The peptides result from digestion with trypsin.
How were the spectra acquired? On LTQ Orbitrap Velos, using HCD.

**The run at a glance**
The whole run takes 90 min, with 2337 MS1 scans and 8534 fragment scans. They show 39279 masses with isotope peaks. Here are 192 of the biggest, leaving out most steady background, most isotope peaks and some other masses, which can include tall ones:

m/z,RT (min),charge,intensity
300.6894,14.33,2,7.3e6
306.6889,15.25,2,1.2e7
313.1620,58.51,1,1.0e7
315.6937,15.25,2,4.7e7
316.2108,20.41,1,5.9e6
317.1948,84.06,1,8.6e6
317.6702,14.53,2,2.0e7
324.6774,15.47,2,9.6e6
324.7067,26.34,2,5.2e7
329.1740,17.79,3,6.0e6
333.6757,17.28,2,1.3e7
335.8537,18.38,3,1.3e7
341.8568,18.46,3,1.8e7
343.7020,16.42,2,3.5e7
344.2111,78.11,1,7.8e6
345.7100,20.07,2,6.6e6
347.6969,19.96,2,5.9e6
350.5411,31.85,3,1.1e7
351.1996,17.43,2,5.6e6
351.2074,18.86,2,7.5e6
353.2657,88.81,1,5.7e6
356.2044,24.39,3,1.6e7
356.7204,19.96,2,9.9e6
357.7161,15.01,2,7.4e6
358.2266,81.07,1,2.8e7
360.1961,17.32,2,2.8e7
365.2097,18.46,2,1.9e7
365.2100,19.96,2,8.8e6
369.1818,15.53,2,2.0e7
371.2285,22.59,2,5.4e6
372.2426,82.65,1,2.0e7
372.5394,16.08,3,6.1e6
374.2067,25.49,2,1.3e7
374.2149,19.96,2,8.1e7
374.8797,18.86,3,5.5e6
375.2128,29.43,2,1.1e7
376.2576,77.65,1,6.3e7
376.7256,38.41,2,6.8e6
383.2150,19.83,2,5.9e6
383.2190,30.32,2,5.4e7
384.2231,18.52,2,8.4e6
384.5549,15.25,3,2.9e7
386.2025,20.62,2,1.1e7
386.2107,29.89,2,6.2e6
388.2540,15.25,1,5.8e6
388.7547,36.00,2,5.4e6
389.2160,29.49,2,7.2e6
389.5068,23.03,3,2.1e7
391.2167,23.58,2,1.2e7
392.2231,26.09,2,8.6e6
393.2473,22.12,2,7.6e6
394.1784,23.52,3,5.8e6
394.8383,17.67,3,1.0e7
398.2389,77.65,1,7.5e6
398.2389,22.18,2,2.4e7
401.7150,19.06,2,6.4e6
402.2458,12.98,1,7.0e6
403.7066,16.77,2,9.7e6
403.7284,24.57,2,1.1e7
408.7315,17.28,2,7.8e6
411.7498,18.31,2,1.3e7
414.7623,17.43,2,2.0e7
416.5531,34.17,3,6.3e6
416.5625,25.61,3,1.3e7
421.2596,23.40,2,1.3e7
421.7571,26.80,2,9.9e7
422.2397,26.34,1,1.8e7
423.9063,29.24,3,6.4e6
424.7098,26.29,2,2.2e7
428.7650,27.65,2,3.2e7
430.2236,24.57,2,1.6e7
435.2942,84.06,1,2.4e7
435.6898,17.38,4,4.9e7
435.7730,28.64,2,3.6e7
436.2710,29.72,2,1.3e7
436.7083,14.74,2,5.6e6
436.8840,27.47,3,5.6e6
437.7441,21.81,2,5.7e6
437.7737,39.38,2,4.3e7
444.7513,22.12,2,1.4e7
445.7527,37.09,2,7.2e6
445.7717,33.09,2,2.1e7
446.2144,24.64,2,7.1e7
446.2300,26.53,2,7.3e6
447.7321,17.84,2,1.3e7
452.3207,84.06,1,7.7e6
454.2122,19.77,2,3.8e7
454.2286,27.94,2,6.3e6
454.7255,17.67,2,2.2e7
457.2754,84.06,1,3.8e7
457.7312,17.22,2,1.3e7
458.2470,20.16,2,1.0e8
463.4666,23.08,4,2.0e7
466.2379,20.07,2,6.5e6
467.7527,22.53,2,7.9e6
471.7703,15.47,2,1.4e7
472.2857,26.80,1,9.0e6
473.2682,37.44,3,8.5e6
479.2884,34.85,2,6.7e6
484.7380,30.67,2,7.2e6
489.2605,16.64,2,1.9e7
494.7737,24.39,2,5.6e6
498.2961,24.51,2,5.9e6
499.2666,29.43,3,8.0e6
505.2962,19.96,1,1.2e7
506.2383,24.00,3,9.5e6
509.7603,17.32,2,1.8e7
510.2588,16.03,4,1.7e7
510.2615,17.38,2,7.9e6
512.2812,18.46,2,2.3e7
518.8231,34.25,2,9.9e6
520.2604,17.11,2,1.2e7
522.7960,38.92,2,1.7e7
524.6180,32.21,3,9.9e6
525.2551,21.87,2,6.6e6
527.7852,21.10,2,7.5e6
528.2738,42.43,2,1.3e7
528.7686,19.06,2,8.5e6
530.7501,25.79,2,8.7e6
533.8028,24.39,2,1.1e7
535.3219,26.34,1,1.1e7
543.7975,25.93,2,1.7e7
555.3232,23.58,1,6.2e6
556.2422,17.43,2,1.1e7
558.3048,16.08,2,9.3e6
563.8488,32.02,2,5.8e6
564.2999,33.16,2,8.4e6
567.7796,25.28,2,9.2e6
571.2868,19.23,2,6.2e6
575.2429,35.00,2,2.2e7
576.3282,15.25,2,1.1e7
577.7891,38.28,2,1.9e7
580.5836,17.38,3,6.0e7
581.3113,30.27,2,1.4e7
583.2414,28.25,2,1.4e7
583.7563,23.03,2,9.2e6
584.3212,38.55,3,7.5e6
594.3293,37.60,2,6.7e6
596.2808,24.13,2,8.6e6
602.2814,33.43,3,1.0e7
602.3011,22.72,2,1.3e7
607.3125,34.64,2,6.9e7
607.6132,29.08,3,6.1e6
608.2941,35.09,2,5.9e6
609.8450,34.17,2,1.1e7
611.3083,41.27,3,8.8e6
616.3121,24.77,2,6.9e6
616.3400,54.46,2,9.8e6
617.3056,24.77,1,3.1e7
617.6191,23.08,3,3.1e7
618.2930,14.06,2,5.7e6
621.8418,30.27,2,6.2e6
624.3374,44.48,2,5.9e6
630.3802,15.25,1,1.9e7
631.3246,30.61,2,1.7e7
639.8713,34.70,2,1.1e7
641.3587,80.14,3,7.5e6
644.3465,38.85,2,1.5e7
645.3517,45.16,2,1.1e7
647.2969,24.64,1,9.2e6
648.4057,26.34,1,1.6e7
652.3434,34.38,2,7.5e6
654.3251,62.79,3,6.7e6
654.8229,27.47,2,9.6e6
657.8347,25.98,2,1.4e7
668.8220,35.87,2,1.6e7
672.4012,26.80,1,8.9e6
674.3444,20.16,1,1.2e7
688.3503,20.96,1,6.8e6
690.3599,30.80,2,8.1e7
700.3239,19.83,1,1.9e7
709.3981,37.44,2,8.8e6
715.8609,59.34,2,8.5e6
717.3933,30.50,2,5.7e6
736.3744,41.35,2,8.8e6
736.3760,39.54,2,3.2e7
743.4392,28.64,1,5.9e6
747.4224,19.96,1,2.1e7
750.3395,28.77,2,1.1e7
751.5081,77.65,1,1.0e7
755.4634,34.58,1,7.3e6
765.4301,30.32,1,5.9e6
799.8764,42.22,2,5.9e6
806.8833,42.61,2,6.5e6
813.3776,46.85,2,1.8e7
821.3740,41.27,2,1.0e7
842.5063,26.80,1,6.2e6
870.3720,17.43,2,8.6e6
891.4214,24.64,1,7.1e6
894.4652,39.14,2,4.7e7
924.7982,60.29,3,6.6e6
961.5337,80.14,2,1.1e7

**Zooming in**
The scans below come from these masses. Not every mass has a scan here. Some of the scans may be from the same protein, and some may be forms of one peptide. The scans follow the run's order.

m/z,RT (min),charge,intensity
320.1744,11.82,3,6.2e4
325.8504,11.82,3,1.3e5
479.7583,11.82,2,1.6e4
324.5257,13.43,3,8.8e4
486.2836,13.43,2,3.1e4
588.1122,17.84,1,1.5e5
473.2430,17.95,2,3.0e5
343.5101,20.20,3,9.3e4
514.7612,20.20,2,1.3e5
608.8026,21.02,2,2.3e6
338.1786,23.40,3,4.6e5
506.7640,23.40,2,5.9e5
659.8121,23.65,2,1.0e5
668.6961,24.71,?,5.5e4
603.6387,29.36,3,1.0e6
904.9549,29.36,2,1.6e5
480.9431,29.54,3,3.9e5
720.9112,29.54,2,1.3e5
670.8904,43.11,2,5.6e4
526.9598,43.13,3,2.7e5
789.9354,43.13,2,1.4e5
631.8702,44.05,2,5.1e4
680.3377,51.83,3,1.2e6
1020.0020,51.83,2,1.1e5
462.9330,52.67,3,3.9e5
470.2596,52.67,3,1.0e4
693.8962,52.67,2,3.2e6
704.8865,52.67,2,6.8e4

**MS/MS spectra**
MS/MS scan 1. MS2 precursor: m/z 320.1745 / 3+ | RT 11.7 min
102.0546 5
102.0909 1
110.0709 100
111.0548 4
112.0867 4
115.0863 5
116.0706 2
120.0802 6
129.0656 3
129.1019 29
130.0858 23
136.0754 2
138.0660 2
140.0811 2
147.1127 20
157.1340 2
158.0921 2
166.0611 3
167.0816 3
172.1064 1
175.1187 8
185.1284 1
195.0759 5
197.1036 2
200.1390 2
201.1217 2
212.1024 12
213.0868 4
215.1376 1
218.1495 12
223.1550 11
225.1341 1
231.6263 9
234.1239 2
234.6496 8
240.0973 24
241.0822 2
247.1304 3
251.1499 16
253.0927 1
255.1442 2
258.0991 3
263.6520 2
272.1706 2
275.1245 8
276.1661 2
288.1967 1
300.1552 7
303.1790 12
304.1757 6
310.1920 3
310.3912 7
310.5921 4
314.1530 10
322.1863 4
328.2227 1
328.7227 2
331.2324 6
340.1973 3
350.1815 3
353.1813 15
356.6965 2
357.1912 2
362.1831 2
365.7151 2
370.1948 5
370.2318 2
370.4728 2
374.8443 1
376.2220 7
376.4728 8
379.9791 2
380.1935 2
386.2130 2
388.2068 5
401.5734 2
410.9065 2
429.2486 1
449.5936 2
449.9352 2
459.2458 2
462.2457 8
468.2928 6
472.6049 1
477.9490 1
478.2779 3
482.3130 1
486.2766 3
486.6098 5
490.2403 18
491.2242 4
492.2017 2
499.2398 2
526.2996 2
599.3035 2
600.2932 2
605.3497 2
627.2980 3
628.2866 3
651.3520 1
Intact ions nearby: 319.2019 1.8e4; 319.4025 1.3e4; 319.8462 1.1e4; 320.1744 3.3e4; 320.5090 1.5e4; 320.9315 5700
Sequence: [Gln->pyro-Glu]-QEIHHLAK
Confidence: very high, 99%
Annotated peaks:
E immonium	102.0546
H immonium	110.0709
y1-H2O	129.1019
y1-NH3	130.0858
y1	147.1127
y2-H2O	200.1390
y2-NH3	201.1217
a2	213.0868
y2	218.1495
y4++	234.6496
b2	241.0822
y5++	303.1790
HLA internal	322.1863
y3	331.2324
b6-H2O++	362.1831
EIH internal	380.1935
IHH internal	388.2068
HHLA internal	459.2458
y4	468.2928
b4	491.2242
y5	605.3497
b5	628.2866

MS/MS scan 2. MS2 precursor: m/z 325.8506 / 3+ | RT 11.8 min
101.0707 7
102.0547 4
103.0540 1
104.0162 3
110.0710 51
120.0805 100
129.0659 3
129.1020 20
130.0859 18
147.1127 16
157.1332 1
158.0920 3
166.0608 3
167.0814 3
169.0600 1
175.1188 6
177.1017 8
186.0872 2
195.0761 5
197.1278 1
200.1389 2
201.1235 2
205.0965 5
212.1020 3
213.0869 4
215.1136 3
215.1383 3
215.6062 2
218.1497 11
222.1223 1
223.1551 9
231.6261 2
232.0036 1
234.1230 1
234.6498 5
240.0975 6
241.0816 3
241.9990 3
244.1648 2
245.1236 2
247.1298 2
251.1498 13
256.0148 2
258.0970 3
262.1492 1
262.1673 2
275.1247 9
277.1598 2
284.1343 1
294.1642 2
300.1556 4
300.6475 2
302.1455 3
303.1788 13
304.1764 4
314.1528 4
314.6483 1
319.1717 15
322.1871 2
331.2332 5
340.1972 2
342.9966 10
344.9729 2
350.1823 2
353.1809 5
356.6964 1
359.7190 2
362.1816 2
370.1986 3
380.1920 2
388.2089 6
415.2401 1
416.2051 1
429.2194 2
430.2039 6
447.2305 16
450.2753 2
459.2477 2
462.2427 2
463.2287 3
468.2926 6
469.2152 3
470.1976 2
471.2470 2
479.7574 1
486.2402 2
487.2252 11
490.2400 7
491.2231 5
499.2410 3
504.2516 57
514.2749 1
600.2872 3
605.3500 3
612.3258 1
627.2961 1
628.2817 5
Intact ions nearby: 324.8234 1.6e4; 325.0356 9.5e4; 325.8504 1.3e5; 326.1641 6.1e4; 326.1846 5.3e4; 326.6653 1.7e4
Against scan 1, the neutral mass is about 17.03 Da heavier. The peaks in common include that scan's y1, y2, y3, y4, y4++, y5 and y5++.
Sequence: QEIHHLAK
Confidence: very high, 99%
Annotated peaks:
a1	101.0707
E immonium	102.0547
H immonium	110.0710
y1-H2O	129.1020
y1-NH3	130.0859
y1	147.1127
y2-H2O	200.1389
y2-NH3	201.1235
y2	218.1497
y4++	234.6498
b2-H2O	240.0975
b2-NH3	241.0816
y5++	303.1788
b5-H2O++	314.1528
b5-NH3++	314.6483
HLA internal	322.1871
y3	331.2332
b3-H2O	353.1809
y6++	359.7190
EIH-H2O internal	362.1816
EIH internal	380.1920
IHH internal	388.2089
y7-H2O++	415.2401
HHLA internal	459.2477
y4	468.2926
b4-H2O	490.2400
b4-NH3	491.2231
y5	605.3500
b5-H2O	627.2961
b5-NH3	628.2817

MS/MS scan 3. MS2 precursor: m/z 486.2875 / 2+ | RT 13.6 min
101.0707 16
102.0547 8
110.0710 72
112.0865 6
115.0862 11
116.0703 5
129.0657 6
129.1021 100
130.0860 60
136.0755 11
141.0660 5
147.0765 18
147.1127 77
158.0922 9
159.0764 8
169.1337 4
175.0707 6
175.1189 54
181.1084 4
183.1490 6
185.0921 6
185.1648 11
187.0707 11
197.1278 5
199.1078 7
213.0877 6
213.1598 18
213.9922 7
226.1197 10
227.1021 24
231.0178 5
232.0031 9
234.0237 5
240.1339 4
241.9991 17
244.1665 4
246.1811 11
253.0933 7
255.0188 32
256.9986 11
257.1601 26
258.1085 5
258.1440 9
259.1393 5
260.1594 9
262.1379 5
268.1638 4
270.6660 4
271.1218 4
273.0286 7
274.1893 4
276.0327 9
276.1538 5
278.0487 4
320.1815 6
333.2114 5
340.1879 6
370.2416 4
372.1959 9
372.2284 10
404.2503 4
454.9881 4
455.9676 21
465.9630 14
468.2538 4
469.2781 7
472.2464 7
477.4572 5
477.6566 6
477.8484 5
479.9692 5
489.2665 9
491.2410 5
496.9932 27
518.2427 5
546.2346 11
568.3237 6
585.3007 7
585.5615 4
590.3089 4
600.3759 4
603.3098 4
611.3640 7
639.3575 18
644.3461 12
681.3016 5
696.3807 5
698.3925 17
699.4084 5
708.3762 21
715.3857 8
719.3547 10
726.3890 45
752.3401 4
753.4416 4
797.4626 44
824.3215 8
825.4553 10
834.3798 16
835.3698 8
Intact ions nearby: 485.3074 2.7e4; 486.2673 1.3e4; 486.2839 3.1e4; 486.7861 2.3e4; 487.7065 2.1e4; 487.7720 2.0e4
Sequence: TNRPVASVK
Confidence: very high, 98%
Annotated peaks:
R-NH3 immonium	112.0865
y1-H2O	129.1021
y1-NH3	130.0860
y1	147.1127
VAS-H2O internal	240.1339
y2	246.1811
VAS internal	258.1440
PVA internal	268.1638
b5-NH3++	276.1538
b6++	320.1815
y3	333.2114
b3	372.1959
y4	404.2503
b5	568.3237
y6	600.3759
a6	611.3640
b6	639.3575
a7	698.3925
b7-H2O	708.3762
b7	726.3890
a8	797.4626
b8	825.4553

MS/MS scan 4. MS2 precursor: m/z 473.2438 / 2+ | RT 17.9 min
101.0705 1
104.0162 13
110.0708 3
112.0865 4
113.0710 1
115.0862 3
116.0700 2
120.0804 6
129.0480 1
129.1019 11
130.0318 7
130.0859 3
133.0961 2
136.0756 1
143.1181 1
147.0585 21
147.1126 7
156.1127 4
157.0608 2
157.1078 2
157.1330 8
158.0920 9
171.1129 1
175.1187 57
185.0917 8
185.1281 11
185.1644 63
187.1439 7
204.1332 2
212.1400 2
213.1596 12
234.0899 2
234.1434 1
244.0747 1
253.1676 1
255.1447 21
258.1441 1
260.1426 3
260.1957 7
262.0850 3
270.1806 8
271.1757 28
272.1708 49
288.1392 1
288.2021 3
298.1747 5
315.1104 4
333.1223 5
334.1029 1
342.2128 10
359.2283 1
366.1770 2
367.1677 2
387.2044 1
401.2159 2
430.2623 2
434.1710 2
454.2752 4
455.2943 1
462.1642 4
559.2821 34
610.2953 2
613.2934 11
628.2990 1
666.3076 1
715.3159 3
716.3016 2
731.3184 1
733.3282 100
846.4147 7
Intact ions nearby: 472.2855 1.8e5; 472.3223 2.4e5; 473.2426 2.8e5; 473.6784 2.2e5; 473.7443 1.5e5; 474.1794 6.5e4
Sequence: VIC[Propionamide]SAEPR
Confidence: high, 90%
Annotated peaks:
R-NH3 immonium	112.0865
y1-H2O	157.1078
y1-NH3	158.0920
y1	175.1187
a2	185.1644
b2	213.1596
C[Propionamide]S-CO internal	234.0899
C[Propionamide]S-H2O internal	244.0747
y2-NH3	255.1447
IC[Propionamide]-CO internal	260.1426
C[Propionamide]S internal	262.0850
y2	272.1708
IC[Propionamide] internal	288.1392
C[Propionamide]SA-H2O internal	315.1104
C[Propionamide]SA internal	333.1223
y6++	367.1677
b3	387.2044
y3	401.2159
C[Propionamide]SAE internal	462.1642
y5	559.2821
y6-H2O	715.3159
y6-NH3	716.3016
y6	733.3282
y7	846.4147

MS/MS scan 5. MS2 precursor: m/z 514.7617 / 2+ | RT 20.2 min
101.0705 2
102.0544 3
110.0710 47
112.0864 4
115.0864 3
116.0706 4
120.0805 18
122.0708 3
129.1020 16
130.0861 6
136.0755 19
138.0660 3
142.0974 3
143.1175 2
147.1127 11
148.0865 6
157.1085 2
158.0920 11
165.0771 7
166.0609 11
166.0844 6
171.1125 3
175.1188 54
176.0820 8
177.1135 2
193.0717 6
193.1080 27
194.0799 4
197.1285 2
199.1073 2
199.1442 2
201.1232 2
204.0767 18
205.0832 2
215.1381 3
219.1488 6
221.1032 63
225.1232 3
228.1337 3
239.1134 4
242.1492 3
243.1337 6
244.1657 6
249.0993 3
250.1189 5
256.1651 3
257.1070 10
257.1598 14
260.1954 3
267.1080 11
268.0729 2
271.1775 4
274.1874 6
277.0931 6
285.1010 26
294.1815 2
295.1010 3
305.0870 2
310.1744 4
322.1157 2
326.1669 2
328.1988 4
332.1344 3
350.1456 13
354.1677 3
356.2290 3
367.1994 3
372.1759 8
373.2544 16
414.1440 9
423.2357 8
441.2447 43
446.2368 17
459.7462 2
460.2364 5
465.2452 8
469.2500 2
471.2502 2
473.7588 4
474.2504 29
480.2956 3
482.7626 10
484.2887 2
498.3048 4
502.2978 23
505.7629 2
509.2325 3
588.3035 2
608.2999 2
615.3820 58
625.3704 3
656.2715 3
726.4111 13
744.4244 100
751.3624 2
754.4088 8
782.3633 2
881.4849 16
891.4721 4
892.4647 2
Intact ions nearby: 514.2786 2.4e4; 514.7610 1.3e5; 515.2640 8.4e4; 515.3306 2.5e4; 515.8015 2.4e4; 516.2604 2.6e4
Sequence: M[Oxidation]HELEVVR
Confidence: very high, 99%
Annotated peaks:
E immonium	102.0544
H immonium	110.0710
R-NH3 immonium	112.0864
y1-H2O	157.1085
y1-NH3	158.0920
y1	175.1188
VV internal	199.1442
EL-CO internal	215.1381
b2-CH4SO	221.1032
EL-H2O internal	225.1232
HE-CO internal	239.1134
EL internal	243.1337
HE-H2O internal	249.0993
a2	257.1070
y2-NH3	257.1598
HE internal	267.1080
y2	274.1874
b2	285.1010
b3-CH4SO	350.1456
ELE-H2O internal	354.1677
y3-NH3	356.2290
ELE internal	372.1759
y3	373.2544
b3	414.1440
y7++	441.2447
p-CH4SO++	482.7626
y4-H2O	484.2887
y4	502.2978
p-H2O++	505.7629
HELE internal	509.2325
y5	615.3820
b5	656.2715
y6-H2O	726.4111
y6	744.4244
y7	881.4849

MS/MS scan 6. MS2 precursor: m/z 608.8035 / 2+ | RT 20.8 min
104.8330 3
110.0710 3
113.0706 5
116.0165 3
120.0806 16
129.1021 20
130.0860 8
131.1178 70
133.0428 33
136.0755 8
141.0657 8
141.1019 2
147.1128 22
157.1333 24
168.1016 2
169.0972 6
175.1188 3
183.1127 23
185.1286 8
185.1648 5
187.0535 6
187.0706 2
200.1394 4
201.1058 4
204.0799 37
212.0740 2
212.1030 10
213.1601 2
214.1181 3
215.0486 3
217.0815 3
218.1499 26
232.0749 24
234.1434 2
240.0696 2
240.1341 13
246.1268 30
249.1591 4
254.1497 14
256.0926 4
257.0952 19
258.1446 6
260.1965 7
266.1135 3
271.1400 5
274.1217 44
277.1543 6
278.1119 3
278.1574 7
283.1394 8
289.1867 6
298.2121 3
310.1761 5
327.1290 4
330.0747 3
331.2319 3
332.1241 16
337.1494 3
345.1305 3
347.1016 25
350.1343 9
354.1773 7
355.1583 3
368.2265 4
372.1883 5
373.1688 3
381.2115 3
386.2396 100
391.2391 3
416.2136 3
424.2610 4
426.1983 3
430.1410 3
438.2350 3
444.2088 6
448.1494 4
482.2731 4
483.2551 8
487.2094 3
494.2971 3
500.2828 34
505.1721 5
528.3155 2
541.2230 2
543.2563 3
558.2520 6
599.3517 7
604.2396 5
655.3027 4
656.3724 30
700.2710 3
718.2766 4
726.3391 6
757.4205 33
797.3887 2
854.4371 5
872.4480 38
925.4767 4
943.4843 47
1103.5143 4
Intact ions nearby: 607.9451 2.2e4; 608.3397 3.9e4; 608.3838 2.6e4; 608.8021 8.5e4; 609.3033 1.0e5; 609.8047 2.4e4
Sequence: IC[Carbamidomethyl]ADTGVNPAAK
Confidence: very high, 99%
Annotated peaks:
y1-H2O	129.1021
y1-NH3	130.0860
C(cam) immonium	133.0428
PA-CO internal	141.1019
y1	147.1128
PA internal	169.0972
AD internal	187.0706
y2-H2O	200.1394
C[Carbamidomethyl]A-CO internal	204.0799
NP internal	212.1030
VN internal	214.1181
DT internal	217.0815
y2	218.1499
C[Carbamidomethyl]A internal	232.0749
PAA internal	240.1341
a2	246.1268
TGV internal	258.1446
GVN internal	271.1400
b2	274.1217
NPA internal	283.1394
y3	289.1867
C[Carbamidomethyl]AD internal	347.1016
NPAA internal	354.1773
y4-H2O	368.2265
TGVN internal	372.1883
DTGV internal	373.1688
y4	386.2396
C[Carbamidomethyl]ADT internal	448.1494
y5-NH3	483.2551
y5	500.2828
y11-H2O++	543.2563
y6	599.3517
y7	656.3724
y8	757.4205
y9-H2O	854.4371
y9	872.4480
y10-H2O	925.4767
y10	943.4843
y11	1103.5143

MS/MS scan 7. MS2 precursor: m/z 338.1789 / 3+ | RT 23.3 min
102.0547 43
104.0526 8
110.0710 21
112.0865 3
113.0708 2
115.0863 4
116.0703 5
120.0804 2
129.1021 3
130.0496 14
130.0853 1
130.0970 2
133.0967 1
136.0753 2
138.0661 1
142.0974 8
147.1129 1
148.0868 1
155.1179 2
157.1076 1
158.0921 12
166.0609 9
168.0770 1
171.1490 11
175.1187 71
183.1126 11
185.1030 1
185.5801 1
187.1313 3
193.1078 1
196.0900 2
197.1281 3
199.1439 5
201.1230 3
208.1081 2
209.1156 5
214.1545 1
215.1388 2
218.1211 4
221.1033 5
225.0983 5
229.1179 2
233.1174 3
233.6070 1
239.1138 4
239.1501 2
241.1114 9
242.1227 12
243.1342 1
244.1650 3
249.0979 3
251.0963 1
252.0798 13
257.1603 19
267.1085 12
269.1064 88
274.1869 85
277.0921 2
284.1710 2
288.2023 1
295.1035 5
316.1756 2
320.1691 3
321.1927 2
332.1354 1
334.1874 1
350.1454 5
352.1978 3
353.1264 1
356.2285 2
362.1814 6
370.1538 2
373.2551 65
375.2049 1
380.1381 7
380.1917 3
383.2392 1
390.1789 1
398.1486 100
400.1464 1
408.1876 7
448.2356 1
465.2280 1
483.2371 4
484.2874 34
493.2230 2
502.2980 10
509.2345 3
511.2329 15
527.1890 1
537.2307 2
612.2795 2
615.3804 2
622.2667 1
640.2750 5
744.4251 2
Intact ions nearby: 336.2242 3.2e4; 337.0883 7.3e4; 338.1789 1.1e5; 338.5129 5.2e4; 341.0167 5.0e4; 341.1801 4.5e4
Against scan 5, the neutral mass is about 15.99 Da lighter. The peaks in common include scan 5's y1, y2, y3, y4, y5 and y6. Moved by the same mass: scan 5's b2 to 269.1064, b3 to 398.1486, b5 to 640.2750.
Sequence: MHELEVVR
Confidence: very high, 99%
Annotated peaks:
E immonium	102.0547
M immonium	104.0526
H immonium	110.0710
R-NH3 immonium	112.0865
y1-H2O	157.1076
y1-NH3	158.0921
VV-CO internal	171.1490
y1	175.1187
y3++	187.1313
VV internal	199.1439
EV-CO internal	201.1230
EL-CO internal	215.1388
EV internal	229.1179
HE-CO internal	239.1138
a2	241.1114
EL internal	243.1342
HE-H2O internal	249.0979
b2-H2O	251.0963
y2-NH3	257.1603
HE internal	267.1085
b2	269.1064
y2	274.1869
y3-NH3	356.2285
HEL-H2O internal	362.1814
a3	370.1538
y3	373.2551
b3-H2O	380.1381
HEL internal	380.1917
b3	398.1486
a4	483.2371
y4-H2O	484.2874
b4-H2O	493.2230
y4	502.2980
HELE internal	509.2345
b4	511.2329
a5	612.2795
y5	615.3804
b5-H2O	622.2667
b5	640.2750
y6	744.4251

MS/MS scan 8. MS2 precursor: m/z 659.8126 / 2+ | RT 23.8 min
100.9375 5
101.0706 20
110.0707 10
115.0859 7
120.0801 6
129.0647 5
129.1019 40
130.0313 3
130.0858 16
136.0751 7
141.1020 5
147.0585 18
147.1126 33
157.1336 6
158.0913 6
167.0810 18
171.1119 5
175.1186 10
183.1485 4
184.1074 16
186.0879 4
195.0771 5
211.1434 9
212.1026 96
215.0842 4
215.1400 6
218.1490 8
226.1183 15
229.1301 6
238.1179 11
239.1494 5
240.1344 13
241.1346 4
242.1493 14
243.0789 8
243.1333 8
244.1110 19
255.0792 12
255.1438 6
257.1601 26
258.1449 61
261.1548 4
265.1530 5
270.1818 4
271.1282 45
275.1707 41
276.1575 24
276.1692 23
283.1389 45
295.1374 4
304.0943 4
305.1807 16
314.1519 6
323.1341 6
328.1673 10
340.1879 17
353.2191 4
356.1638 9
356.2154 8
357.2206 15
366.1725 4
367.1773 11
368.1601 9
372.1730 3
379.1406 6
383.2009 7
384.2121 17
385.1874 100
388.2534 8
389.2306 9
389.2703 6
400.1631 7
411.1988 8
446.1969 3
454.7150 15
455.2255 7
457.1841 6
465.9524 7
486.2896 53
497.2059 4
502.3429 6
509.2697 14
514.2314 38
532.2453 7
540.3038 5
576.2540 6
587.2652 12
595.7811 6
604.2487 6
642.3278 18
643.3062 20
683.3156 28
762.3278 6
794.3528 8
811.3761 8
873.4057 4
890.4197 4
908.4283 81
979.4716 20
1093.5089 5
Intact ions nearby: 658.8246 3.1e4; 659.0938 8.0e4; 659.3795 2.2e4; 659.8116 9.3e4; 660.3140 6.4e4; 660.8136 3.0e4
Sequence: GAPNAPQC[Propionamide]GFSAK
Confidence: high, 90%
Annotated peaks:
a2	101.0706
F immonium	120.0801
b2	129.0647
y1-H2O	129.1019
y1-NH3	130.0858
y1	147.1126
y2	218.1490
b3	226.1183
APN internal	283.1389
y3	305.1807
b4-NH3	323.1341
C[Propionamide]GF internal	379.1406
a5	383.2009
PQC[Propionamide] internal	400.1631
b5	411.1988
y8++	454.7150
PQC[Propionamide]G internal	457.1841
y5	509.2697
y11-NH3++	587.2652
y11++	595.7811
PQC[Propionamide]GF internal	604.2487
y6	683.3156
y7-NH3	794.3528
y7	811.3761
y8-H2O	890.4197
y8	908.4283
y9	979.4716
y10	1093.5089

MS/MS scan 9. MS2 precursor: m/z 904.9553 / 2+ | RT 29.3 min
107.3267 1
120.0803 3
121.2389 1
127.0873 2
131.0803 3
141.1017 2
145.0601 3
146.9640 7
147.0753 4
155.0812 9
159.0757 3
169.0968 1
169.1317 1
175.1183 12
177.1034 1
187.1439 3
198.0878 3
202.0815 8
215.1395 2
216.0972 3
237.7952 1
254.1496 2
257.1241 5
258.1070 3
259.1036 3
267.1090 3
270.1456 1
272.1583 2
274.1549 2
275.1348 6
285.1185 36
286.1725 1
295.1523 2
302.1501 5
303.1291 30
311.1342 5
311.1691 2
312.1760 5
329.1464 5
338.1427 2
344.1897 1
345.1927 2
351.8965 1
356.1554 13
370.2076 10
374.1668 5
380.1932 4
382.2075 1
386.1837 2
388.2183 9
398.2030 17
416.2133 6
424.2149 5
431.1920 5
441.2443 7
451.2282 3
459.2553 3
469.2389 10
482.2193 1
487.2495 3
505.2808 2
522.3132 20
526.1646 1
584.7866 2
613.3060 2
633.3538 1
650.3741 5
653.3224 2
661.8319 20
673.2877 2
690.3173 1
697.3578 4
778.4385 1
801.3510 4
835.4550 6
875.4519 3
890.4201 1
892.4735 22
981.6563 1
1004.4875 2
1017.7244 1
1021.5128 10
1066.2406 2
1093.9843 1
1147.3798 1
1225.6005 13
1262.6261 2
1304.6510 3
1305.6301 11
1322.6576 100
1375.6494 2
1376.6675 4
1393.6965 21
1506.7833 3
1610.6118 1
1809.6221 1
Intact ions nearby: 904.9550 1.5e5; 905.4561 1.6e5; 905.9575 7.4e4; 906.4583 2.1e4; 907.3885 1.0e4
Sequence: SGGTIAPGFEGGQQPLHR
Confidence: very high, 99%
Annotated peaks:
F immonium	120.0803
PG-CO internal	127.0873
GT-CO internal	131.0803
AP-CO internal	141.1017
b2	145.0601
PG internal	155.0812
GT internal	159.0757
AP internal	169.0968
y1	175.1183
TI-CO internal	187.1439
GGT-H2O internal	198.0878
b3	202.0815
TI internal	215.1395
GGT internal	216.0972
GTI-H2O internal	254.1496
QQ internal	257.1241
GTI internal	272.1583
a4	275.1348
b4-H2O	285.1185
y2-NH3	295.1523
PGF internal	302.1501
b4	303.1291
y2	312.1760
a5	388.2183
b5-H2O	398.2030
b5	416.2133
PGFE internal	431.1920
a6	459.2553
b6-H2O	469.2389
b6	487.2495
y4-NH3	505.2808
y4	522.3132
y11++	613.3060
y5	650.3741
y12-NH3++	653.3224
y12++	661.8319
y13++	697.3578
y6	778.4385
y7	835.4550
y8-NH3	875.4519
y8	892.4735
y9-NH3	1004.4875
y9	1021.5128
y11	1225.6005
y12-H2O	1304.6510
y12-NH3	1305.6301
y12	1322.6576
y13-NH3	1376.6675
y13	1393.6965
y14	1506.7833

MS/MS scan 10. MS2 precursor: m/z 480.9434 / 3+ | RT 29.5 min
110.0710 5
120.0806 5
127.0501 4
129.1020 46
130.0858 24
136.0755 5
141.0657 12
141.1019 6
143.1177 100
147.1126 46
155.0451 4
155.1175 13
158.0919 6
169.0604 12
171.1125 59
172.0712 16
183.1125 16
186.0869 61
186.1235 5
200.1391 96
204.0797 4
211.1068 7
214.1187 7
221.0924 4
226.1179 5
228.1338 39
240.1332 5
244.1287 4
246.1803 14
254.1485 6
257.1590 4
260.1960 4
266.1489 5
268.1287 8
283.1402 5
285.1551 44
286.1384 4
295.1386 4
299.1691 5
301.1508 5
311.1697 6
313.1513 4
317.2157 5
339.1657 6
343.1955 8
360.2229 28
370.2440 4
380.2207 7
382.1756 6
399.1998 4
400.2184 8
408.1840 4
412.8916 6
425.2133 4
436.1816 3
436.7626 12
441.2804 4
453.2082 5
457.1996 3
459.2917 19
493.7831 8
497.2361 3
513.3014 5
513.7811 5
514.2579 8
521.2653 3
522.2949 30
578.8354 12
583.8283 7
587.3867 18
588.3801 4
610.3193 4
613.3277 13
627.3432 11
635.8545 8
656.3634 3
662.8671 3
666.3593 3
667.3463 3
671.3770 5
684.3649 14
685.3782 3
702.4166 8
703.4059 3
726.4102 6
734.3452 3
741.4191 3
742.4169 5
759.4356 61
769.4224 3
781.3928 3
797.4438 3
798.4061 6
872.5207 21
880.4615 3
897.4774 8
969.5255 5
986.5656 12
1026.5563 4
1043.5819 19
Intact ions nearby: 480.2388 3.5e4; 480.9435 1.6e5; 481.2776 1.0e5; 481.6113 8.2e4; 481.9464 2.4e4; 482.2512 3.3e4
Sequence: VANLGNLGDKVNVK
Confidence: very high, 99%
Annotated peaks:
y1-H2O	129.1020
y1-NH3	130.0858
a2	143.1177
y1	147.1126
AN-CO internal	158.0919
b2	171.1125
GN internal	172.0712
AN internal	186.0869
VN-CO internal	186.1235
NL-CO internal	200.1391
VN internal	214.1187
NL internal	228.1338
DK internal	244.1287
y2	246.1803
a3	257.1590
b3-NH3	268.1287
b3	285.1551
LGD internal	286.1384
ANL internal	299.1691
GDK internal	301.1508
y3-NH3	343.1955
y3	360.2229
y7++	380.2207
NLGN internal	399.1998
GDKV internal	400.2184
y8++	436.7626
y4-H2O	441.2804
y4	459.2917
y9++	493.7831
y10-NH3++	513.7811
y10++	522.2949
y11++	578.8354
y5	587.3867
y12-NH3++	627.3432
y12++	635.8545
y13-NH3++	662.8671
y13++	671.3770
y6	702.4166
y7-H2O	741.4191
y7	759.4356
y8	872.5207
y9-NH3	969.5255
y9	986.5656
y10-NH3	1026.5563
y10	1043.5819

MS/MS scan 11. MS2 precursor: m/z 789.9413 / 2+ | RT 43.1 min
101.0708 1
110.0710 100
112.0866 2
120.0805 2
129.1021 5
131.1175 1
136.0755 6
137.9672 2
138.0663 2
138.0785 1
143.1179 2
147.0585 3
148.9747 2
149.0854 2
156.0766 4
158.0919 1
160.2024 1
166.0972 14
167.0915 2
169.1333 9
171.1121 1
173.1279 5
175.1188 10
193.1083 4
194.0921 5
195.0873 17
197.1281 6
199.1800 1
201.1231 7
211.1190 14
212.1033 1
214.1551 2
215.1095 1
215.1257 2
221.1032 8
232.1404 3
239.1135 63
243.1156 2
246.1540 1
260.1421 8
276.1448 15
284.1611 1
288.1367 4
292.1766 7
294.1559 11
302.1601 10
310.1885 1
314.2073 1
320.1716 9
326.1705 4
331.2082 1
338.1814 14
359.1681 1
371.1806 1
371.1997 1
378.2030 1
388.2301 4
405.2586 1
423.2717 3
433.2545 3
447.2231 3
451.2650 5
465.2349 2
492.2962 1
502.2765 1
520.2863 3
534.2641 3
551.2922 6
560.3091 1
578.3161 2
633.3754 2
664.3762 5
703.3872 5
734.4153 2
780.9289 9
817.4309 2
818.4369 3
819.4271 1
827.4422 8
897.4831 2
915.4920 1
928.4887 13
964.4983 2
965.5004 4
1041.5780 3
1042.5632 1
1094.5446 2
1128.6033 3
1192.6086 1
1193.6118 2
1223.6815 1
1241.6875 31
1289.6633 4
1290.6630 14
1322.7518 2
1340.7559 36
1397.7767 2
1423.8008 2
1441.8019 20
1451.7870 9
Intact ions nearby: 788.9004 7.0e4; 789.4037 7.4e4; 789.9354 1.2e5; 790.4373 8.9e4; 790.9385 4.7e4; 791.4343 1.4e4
Sequence: HTVISLTYIYGVGR
Confidence: high, 90%
Annotated peaks:
H immonium	110.0710
R-NH3 immonium	112.0866
Y immonium	136.0755
y1-NH3	158.0919
TV-CO internal	173.1279
y1	175.1188
TV internal	201.1231
a2	211.1190
b2-H2O	221.1032
y2	232.1404
b2	239.1135
a3	310.1885
TVI internal	314.2073
b3-H2O	320.1716
y3	331.2082
b3	338.1814
y4-NH3	371.1997
LTY internal	378.2030
y4	388.2301
a4	423.2717
b4-H2O	433.2545
b4	451.2650
SLTY internal	465.2349
b5-H2O	520.2863
y5-NH3	534.2641
y5	551.2922
b6-H2O	633.3754
y6	664.3762
b7-H2O	734.4153
p-H2O++	780.9289
y7	827.4422
b8-H2O	897.4831
b8	915.4920
y8	928.4887
y9	1041.5780
y10	1128.6033
y11-H2O	1223.6815
y11	1241.6875
y12-H2O	1322.7518
y12	1340.7559
y13-H2O	1423.8008
y13	1441.8019

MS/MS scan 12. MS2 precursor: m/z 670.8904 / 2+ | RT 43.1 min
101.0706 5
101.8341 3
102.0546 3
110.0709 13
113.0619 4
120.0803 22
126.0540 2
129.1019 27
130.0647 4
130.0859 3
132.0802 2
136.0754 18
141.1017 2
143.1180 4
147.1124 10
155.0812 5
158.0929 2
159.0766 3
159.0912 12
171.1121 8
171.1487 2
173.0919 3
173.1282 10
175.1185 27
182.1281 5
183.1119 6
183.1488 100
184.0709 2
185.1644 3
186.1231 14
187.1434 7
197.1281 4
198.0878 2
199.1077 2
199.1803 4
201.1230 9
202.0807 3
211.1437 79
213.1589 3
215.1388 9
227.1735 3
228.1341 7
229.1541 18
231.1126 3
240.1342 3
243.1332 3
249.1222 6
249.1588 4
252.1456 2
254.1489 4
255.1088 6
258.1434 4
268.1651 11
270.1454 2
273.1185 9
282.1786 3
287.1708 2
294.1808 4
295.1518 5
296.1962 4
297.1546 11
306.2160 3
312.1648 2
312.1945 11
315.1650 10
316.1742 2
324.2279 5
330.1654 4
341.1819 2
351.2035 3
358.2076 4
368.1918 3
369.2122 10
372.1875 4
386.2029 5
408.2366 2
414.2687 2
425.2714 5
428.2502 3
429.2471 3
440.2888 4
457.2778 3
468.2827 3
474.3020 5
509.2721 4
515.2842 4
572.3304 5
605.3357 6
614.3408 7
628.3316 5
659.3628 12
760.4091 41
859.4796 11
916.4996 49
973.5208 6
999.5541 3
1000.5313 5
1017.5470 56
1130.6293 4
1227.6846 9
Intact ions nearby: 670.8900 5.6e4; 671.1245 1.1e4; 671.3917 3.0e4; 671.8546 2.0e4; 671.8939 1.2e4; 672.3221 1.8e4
Sequence: LPITGVTSFLHR
Confidence: very high, 99%
Annotated peaks:
H immonium	110.0709
F immonium	120.0803
y1-NH3	158.0929
TG internal	159.0766
VT-CO internal	173.1282
y1	175.1185
VT-H2O internal	183.1119
a2	183.1488
IT-CO internal	187.1434
IT-H2O internal	197.1281
VT internal	201.1230
b2	211.1437
IT internal	215.1388
TGV-H2O internal	240.1342
TGV internal	258.1434
y2-NH3	295.1518
b3-H2O	306.2160
b3	324.2279
PITG internal	369.2122
y3-NH3	408.2366
b4	425.2714
PITGV internal	468.2827
y9++	509.2721
y4	572.3304
y11-H2O++	605.3357
y11++	614.3408
y5	659.3628
y6	760.4091
y7	859.4796
y9	1017.5470
y10	1130.6293
y11	1227.6846

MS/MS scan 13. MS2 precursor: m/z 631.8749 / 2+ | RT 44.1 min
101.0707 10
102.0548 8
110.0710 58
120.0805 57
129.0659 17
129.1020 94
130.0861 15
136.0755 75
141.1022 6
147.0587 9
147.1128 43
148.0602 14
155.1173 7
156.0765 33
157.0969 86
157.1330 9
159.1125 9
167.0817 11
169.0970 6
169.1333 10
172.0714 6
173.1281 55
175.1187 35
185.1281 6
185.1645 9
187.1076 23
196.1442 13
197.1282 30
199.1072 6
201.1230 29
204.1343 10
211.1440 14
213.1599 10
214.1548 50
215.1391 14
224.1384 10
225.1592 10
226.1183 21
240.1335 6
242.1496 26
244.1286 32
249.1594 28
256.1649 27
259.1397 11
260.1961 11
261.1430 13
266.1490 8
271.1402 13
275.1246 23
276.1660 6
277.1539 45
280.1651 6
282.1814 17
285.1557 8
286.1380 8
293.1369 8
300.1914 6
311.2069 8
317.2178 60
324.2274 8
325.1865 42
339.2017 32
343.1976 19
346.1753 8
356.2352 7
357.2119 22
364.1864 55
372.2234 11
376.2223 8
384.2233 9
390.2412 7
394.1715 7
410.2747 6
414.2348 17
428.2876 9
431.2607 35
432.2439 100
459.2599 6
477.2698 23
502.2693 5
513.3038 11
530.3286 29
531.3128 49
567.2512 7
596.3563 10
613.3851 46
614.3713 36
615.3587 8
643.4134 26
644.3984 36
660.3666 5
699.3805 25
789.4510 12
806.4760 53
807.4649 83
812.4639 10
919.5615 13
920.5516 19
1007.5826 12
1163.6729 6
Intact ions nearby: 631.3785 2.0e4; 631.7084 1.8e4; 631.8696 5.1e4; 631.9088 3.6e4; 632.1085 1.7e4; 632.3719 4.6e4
Sequence: VGVSIYLVN[Deamidated]GIK
Confidence: high, 90%
Annotated peaks:
a2	129.1020
y1-NH3	130.0861
Y immonium	136.0755
y1	147.1128
b2	157.0969
GVS-H2O internal	226.1183
GVS internal	244.1286
b3	256.1649
y2	260.1961
N[Deamidated]GI internal	286.1380
y3-NH3	300.1914
y3	317.2178
b4-H2O	325.1865
b4	343.1976
SIY-H2O internal	346.1753
GVSI internal	357.2119
SIY internal	364.1864
YLV internal	376.2223
IYL internal	390.2412
y4-H2O	414.2348
y4	432.2439
SIYL internal	477.2698
y5	531.3128
y6	644.3984
y7	807.4649
y8	920.5516
y9	1007.5826
y11	1163.6729

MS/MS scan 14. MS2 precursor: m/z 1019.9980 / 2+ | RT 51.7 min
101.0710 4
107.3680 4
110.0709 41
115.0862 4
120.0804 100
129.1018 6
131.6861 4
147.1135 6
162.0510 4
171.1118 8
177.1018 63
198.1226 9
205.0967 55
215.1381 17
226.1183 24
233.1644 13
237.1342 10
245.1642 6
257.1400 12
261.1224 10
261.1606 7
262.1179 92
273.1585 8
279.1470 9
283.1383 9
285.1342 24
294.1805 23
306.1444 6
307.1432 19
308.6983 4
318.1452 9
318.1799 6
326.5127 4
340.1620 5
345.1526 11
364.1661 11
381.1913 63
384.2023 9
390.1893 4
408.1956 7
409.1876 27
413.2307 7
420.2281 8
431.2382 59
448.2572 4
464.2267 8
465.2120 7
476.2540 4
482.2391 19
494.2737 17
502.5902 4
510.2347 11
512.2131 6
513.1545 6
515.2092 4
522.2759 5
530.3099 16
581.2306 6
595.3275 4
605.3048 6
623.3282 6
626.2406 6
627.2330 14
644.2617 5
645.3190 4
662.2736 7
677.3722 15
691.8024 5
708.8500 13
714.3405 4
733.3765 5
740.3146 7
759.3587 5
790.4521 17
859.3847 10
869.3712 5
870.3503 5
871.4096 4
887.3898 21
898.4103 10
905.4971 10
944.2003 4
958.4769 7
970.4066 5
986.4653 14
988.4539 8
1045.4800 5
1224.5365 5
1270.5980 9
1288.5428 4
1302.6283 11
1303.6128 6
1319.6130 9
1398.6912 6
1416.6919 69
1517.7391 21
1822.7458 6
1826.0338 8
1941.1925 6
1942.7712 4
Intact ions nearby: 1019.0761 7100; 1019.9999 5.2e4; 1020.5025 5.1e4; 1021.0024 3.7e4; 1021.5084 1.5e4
Sequence: GFGFITPQGGGDDLFVHFK
Confidence: very high, 99%
Annotated peaks:
Q immonium	101.0710
H immonium	110.0709
F immonium	120.0804
y1-H2O	129.1018
y1	147.1135
a2	177.1018
PQ-CO internal	198.1226
b2	205.0967
IT internal	215.1381
PQ internal	226.1183
FI-CO internal	233.1644
VH internal	237.1342
HF-CO internal	257.1400
FI internal	261.1606
b3	262.1179
PQG internal	283.1383
HF internal	285.1342
y2	294.1805
GFI internal	318.1799
PQGG internal	340.1620
a4	381.1913
FVH internal	384.2023
b4	409.1876
y3-H2O	413.2307
y3	431.2382
a5	494.2737
PQGGGD internal	512.2131
b5	522.2759
y4	530.3099
a6	595.3275
b6-H2O	605.3048
b6	623.3282
y5	677.3722
y13++	708.8500
y14++	759.3587
y6	790.4521
y7	905.4971
y12-NH3	1302.6283
y12	1319.6130
y13-H2O	1398.6912
y13	1416.6919
y14	1517.7391

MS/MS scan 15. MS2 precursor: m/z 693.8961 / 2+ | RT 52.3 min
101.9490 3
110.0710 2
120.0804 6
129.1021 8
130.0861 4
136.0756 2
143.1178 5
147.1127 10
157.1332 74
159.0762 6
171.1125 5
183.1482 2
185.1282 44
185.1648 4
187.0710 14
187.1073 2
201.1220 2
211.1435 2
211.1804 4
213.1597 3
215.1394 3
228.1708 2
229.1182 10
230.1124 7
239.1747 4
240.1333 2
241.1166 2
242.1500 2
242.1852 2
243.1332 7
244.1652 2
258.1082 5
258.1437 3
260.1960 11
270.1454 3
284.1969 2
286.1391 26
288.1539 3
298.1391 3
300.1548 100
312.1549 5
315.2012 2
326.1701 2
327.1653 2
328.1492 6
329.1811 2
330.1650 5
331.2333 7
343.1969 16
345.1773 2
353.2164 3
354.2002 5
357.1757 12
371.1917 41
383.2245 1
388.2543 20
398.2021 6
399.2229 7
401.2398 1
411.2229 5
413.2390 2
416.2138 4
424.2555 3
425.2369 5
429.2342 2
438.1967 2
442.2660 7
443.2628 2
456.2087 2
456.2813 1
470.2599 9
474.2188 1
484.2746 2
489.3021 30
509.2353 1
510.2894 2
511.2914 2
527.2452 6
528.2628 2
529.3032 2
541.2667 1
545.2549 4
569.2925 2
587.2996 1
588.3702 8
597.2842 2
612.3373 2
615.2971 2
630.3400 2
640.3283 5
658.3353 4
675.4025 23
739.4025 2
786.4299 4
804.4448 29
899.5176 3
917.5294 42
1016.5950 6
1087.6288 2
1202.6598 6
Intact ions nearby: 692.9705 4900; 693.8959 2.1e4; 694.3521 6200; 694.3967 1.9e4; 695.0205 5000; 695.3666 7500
Sequence: ALDAVIESVTGALK
Confidence: very high, 99%
Annotated peaks:
y1-H2O	129.1021
y1-NH3	130.0861
AV-CO internal	143.1178
y1	147.1127
a2	157.1332
TG internal	159.0762
AV internal	171.1125
b2	185.1282
VI-CO internal	185.1648
DA internal	187.0710
SV internal	187.1073
VT internal	201.1220
VI internal	213.1597
IE-CO internal	215.1394
LD internal	229.1182
TGA internal	230.1124
VTG-H2O internal	240.1333
GAL internal	242.1500
y2-H2O	242.1852
IE internal	243.1332
VTG internal	258.1437
y2	260.1960
SVT-H2O internal	270.1454
AVI internal	284.1969
DAV internal	286.1391
SVT internal	288.1539
b3	300.1548
IES-H2O internal	312.1549
VTGA internal	329.1811
IES internal	330.1650
y3	331.2333
a4	343.1969
SVTG internal	345.1773
b4	371.1917
y4	388.2543
LDAV internal	399.2229
AVIE internal	413.2390
VIES internal	429.2342
a5	442.2660
b5	470.2599
y5	489.3021
y6	588.3702
y7	675.4025
y8-H2O	786.4299
y8	804.4448
y9-H2O	899.5176
y9	917.5294
y10	1016.5950
y11	1087.6288
y12	1202.6598

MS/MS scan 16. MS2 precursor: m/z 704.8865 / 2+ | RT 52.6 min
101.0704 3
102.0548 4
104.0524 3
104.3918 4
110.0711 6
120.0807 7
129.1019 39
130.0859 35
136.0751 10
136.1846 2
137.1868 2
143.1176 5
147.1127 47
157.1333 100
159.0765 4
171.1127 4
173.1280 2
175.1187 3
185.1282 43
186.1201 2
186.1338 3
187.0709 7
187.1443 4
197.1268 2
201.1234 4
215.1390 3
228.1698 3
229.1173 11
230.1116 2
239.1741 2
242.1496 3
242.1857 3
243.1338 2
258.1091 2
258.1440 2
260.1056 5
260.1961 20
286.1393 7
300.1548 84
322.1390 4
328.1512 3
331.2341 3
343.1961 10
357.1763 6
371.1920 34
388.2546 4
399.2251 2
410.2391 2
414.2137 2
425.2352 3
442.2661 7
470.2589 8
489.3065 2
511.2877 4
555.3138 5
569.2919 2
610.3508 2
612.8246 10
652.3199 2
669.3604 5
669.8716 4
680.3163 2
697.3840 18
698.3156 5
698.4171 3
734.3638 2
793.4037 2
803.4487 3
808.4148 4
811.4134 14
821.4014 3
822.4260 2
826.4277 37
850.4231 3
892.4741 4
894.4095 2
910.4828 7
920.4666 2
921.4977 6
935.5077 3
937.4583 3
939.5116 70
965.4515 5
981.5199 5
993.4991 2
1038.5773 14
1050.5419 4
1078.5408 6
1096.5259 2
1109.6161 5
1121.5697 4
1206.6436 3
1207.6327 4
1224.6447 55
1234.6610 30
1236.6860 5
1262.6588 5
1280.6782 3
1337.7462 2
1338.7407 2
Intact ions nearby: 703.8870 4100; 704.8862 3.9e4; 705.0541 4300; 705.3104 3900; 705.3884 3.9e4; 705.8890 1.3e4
Against scan 15, the neutral mass is about 21.98 Da heavier. Shared peaks include scan 15's b3, b4, b5, y1, y2, y3, y4 and y5. Moved by the same mass: that scan's y8 to 826.4277, y9 to 939.5116, y10 to 1038.5773, y11 to 1109.6161, y12 to 1224.6447.
Sequence: ALDAVIESVTGALK, carrying a sodium ion in place of a proton (+21.982 Da) at an undetermined site
Confidence: high, 90%
Annotated peaks:
y1-H2O	129.1019
y1-NH3	130.0859
AV-CO internal	143.1176
y1	147.1127
a2	157.1333
TG internal	159.0765
AV internal	171.1127
VT-CO internal	173.1280
b2	185.1282
b2 isotope	186.1338
DA internal	187.0709
VT internal	201.1234
LD internal	229.1173
TGA internal	230.1116
GAL internal	242.1496
y2-H2O	242.1857
VTG internal	258.1440
y2	260.1961
DAV internal	286.1393
b3	300.1548
y3	331.2341
a4	343.1961
b4	371.1920
y4	388.2546
LDAV internal	399.2251
a5	442.2661
b5	470.2589
y5	489.3065
y11++	555.3138
y12++	612.8246
y13++	669.3604
b7	734.3638
a8	793.4037
y8-H2O	808.4148
b8	821.4014
y8	826.4277
a9	892.4741
b9	920.4666
y9-H2O	921.4977
y9	939.5116
y10	1038.5773
a11	1050.5419
b11	1078.5408
y11	1109.6161
y12-H2O	1206.6436
y12	1224.6447
a13	1234.6610
b13	1262.6588

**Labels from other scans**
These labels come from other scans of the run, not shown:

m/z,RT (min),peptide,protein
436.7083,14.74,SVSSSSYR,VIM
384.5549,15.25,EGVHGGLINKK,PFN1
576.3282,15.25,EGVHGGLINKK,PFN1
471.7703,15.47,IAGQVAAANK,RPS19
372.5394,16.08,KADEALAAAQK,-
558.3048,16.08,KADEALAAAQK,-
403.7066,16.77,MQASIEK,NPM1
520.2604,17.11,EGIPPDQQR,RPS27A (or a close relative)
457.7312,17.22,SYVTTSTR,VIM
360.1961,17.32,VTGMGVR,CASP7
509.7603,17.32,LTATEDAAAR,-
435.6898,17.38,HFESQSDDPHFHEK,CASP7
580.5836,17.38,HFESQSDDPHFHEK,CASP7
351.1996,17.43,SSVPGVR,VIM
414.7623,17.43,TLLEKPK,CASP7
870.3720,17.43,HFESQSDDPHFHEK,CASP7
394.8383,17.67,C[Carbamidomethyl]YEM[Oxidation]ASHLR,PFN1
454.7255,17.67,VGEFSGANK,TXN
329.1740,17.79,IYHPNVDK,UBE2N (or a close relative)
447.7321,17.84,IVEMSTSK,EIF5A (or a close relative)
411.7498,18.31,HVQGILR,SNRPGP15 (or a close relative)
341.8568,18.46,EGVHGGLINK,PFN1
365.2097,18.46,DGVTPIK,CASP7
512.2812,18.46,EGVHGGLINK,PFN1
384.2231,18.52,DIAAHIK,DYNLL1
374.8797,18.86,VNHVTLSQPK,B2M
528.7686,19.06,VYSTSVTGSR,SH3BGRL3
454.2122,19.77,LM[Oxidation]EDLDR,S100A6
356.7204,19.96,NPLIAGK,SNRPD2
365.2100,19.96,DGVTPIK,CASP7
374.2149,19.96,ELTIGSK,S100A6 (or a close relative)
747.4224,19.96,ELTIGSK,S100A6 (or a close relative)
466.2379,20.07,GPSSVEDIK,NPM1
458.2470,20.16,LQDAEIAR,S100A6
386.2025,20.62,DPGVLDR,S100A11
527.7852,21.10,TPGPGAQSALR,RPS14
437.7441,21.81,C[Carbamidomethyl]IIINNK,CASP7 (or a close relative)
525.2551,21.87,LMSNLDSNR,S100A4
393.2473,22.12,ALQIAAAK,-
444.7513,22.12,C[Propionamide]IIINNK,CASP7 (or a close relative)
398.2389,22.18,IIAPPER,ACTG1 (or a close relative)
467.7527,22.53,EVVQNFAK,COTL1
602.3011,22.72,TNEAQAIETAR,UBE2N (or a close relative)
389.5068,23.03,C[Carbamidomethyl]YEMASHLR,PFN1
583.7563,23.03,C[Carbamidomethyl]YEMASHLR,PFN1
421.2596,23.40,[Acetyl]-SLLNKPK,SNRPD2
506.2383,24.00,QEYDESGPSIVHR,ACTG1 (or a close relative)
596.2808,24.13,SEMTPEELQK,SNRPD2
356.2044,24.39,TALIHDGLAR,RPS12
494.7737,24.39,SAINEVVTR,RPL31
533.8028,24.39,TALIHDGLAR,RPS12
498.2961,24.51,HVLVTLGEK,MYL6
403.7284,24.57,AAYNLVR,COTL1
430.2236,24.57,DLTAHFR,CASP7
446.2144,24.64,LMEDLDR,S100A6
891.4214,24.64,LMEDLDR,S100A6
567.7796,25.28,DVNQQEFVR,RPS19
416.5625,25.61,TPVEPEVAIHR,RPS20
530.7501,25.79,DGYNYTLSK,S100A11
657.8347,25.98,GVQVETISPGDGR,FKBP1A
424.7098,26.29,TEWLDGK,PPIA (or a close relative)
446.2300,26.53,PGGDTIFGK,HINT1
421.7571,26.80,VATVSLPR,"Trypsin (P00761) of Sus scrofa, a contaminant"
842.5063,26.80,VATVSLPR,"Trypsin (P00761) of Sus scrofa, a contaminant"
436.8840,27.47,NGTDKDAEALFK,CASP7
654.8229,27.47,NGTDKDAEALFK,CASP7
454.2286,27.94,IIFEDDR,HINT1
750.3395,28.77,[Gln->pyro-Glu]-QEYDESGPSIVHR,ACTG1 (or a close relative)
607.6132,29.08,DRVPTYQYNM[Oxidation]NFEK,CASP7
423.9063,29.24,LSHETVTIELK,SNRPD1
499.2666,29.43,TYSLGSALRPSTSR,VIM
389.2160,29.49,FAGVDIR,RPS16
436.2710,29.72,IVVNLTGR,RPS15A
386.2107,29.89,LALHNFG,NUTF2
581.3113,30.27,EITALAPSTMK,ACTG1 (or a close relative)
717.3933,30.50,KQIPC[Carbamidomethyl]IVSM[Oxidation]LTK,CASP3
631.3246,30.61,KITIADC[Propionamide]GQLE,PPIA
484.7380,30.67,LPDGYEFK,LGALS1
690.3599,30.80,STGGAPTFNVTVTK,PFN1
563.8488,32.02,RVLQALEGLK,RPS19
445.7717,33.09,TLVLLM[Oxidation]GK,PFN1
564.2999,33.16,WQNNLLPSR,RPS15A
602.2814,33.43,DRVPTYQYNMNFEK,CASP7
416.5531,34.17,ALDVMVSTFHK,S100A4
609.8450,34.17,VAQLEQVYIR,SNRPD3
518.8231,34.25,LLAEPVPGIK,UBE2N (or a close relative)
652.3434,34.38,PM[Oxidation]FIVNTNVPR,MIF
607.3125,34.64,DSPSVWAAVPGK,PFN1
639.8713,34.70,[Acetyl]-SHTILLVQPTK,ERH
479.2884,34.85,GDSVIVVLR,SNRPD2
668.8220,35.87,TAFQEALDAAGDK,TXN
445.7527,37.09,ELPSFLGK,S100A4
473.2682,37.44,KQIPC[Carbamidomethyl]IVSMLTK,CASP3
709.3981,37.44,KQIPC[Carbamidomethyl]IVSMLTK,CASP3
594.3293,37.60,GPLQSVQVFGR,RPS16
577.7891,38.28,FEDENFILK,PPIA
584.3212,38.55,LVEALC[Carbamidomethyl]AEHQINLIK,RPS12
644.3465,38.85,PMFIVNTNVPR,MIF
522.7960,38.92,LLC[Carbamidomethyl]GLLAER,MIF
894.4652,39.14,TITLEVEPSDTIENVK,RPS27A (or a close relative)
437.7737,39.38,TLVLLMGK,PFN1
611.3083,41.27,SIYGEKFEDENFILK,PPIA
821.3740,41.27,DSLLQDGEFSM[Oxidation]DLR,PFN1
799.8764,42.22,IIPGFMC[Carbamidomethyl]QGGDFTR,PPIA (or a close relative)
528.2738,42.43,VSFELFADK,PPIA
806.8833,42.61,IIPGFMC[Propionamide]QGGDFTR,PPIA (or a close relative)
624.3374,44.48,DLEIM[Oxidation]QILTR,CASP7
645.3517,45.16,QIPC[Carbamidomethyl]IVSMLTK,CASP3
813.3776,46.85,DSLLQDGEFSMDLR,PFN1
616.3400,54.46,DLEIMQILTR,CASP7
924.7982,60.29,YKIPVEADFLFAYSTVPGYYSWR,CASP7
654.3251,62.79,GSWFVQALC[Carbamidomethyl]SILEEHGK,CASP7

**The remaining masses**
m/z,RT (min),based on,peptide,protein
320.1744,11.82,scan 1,[Gln->pyro-Glu]-QEIHHLAK,-
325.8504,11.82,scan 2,QEIHHLAK,-
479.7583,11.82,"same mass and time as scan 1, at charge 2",[Gln->pyro-Glu]-QEIHHLAK,-
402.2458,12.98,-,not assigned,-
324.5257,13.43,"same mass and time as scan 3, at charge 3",TNRPVASVK,-
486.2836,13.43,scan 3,TNRPVASVK,-
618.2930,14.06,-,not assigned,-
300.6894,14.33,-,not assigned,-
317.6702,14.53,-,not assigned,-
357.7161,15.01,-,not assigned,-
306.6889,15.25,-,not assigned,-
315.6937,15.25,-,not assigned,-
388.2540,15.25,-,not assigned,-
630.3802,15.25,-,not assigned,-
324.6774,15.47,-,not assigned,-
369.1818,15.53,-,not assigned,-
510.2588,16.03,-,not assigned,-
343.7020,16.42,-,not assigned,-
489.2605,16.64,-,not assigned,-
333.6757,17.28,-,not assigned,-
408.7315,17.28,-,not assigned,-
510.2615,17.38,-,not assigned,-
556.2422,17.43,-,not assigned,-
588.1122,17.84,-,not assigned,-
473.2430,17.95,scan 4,VIC[Propionamide]SAEPR,-
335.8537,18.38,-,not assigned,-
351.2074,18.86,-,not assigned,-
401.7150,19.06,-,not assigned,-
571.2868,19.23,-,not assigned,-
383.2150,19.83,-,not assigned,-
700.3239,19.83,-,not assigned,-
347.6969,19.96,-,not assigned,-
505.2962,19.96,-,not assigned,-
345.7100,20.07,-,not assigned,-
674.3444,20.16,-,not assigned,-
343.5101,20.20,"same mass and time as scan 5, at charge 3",M[Oxidation]HELEVVR,-
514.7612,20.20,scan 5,M[Oxidation]HELEVVR,-
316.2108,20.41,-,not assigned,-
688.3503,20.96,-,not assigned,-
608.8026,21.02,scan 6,IC[Carbamidomethyl]ADTGVNPAAK,-
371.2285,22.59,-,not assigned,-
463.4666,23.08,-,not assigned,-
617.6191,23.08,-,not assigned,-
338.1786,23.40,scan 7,MHELEVVR,-
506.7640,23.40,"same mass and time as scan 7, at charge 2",MHELEVVR,-
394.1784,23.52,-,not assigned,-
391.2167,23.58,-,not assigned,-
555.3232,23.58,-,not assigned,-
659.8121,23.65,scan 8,GAPNAPQC[Propionamide]GFSAK,-
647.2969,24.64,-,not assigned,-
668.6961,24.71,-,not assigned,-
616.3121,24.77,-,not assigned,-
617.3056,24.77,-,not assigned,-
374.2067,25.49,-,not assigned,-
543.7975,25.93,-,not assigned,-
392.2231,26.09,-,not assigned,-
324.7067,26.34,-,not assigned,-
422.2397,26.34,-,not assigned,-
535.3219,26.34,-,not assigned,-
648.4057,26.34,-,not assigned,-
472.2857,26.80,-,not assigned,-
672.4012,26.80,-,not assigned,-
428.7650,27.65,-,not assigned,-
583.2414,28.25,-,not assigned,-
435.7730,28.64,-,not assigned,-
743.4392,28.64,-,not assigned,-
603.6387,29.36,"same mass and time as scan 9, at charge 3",SGGTIAPGFEGGQQPLHR,-
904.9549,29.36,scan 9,SGGTIAPGFEGGQQPLHR,-
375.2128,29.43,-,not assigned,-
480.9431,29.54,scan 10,VANLGNLGDKVNVK,-
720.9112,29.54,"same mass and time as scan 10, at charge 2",VANLGNLGDKVNVK,-
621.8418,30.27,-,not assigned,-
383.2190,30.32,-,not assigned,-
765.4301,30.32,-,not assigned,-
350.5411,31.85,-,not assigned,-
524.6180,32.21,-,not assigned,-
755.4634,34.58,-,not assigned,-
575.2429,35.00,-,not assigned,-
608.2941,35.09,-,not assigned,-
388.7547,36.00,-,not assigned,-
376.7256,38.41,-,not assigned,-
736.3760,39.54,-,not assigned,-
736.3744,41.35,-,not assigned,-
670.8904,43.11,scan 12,LPITGVTSFLHR,-
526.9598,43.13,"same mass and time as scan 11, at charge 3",HTVISLTYIYGVGR,-
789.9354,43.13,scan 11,HTVISLTYIYGVGR,-
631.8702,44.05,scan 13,VGVSIYLVN[Deamidated]GIK,-
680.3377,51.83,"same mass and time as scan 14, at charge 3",GFGFITPQGGGDDLFVHFK,-
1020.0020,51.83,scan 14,GFGFITPQGGGDDLFVHFK,-
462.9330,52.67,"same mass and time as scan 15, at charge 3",ALDAVIESVTGALK,-
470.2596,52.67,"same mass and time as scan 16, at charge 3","ALDAVIESVTGALK plus a sodium ion in place of a proton (+21.982 Da), site not determined",-
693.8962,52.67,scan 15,ALDAVIESVTGALK,-
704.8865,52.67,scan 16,"ALDAVIESVTGALK plus a sodium ion in place of a proton (+21.982 Da), site not determined",-
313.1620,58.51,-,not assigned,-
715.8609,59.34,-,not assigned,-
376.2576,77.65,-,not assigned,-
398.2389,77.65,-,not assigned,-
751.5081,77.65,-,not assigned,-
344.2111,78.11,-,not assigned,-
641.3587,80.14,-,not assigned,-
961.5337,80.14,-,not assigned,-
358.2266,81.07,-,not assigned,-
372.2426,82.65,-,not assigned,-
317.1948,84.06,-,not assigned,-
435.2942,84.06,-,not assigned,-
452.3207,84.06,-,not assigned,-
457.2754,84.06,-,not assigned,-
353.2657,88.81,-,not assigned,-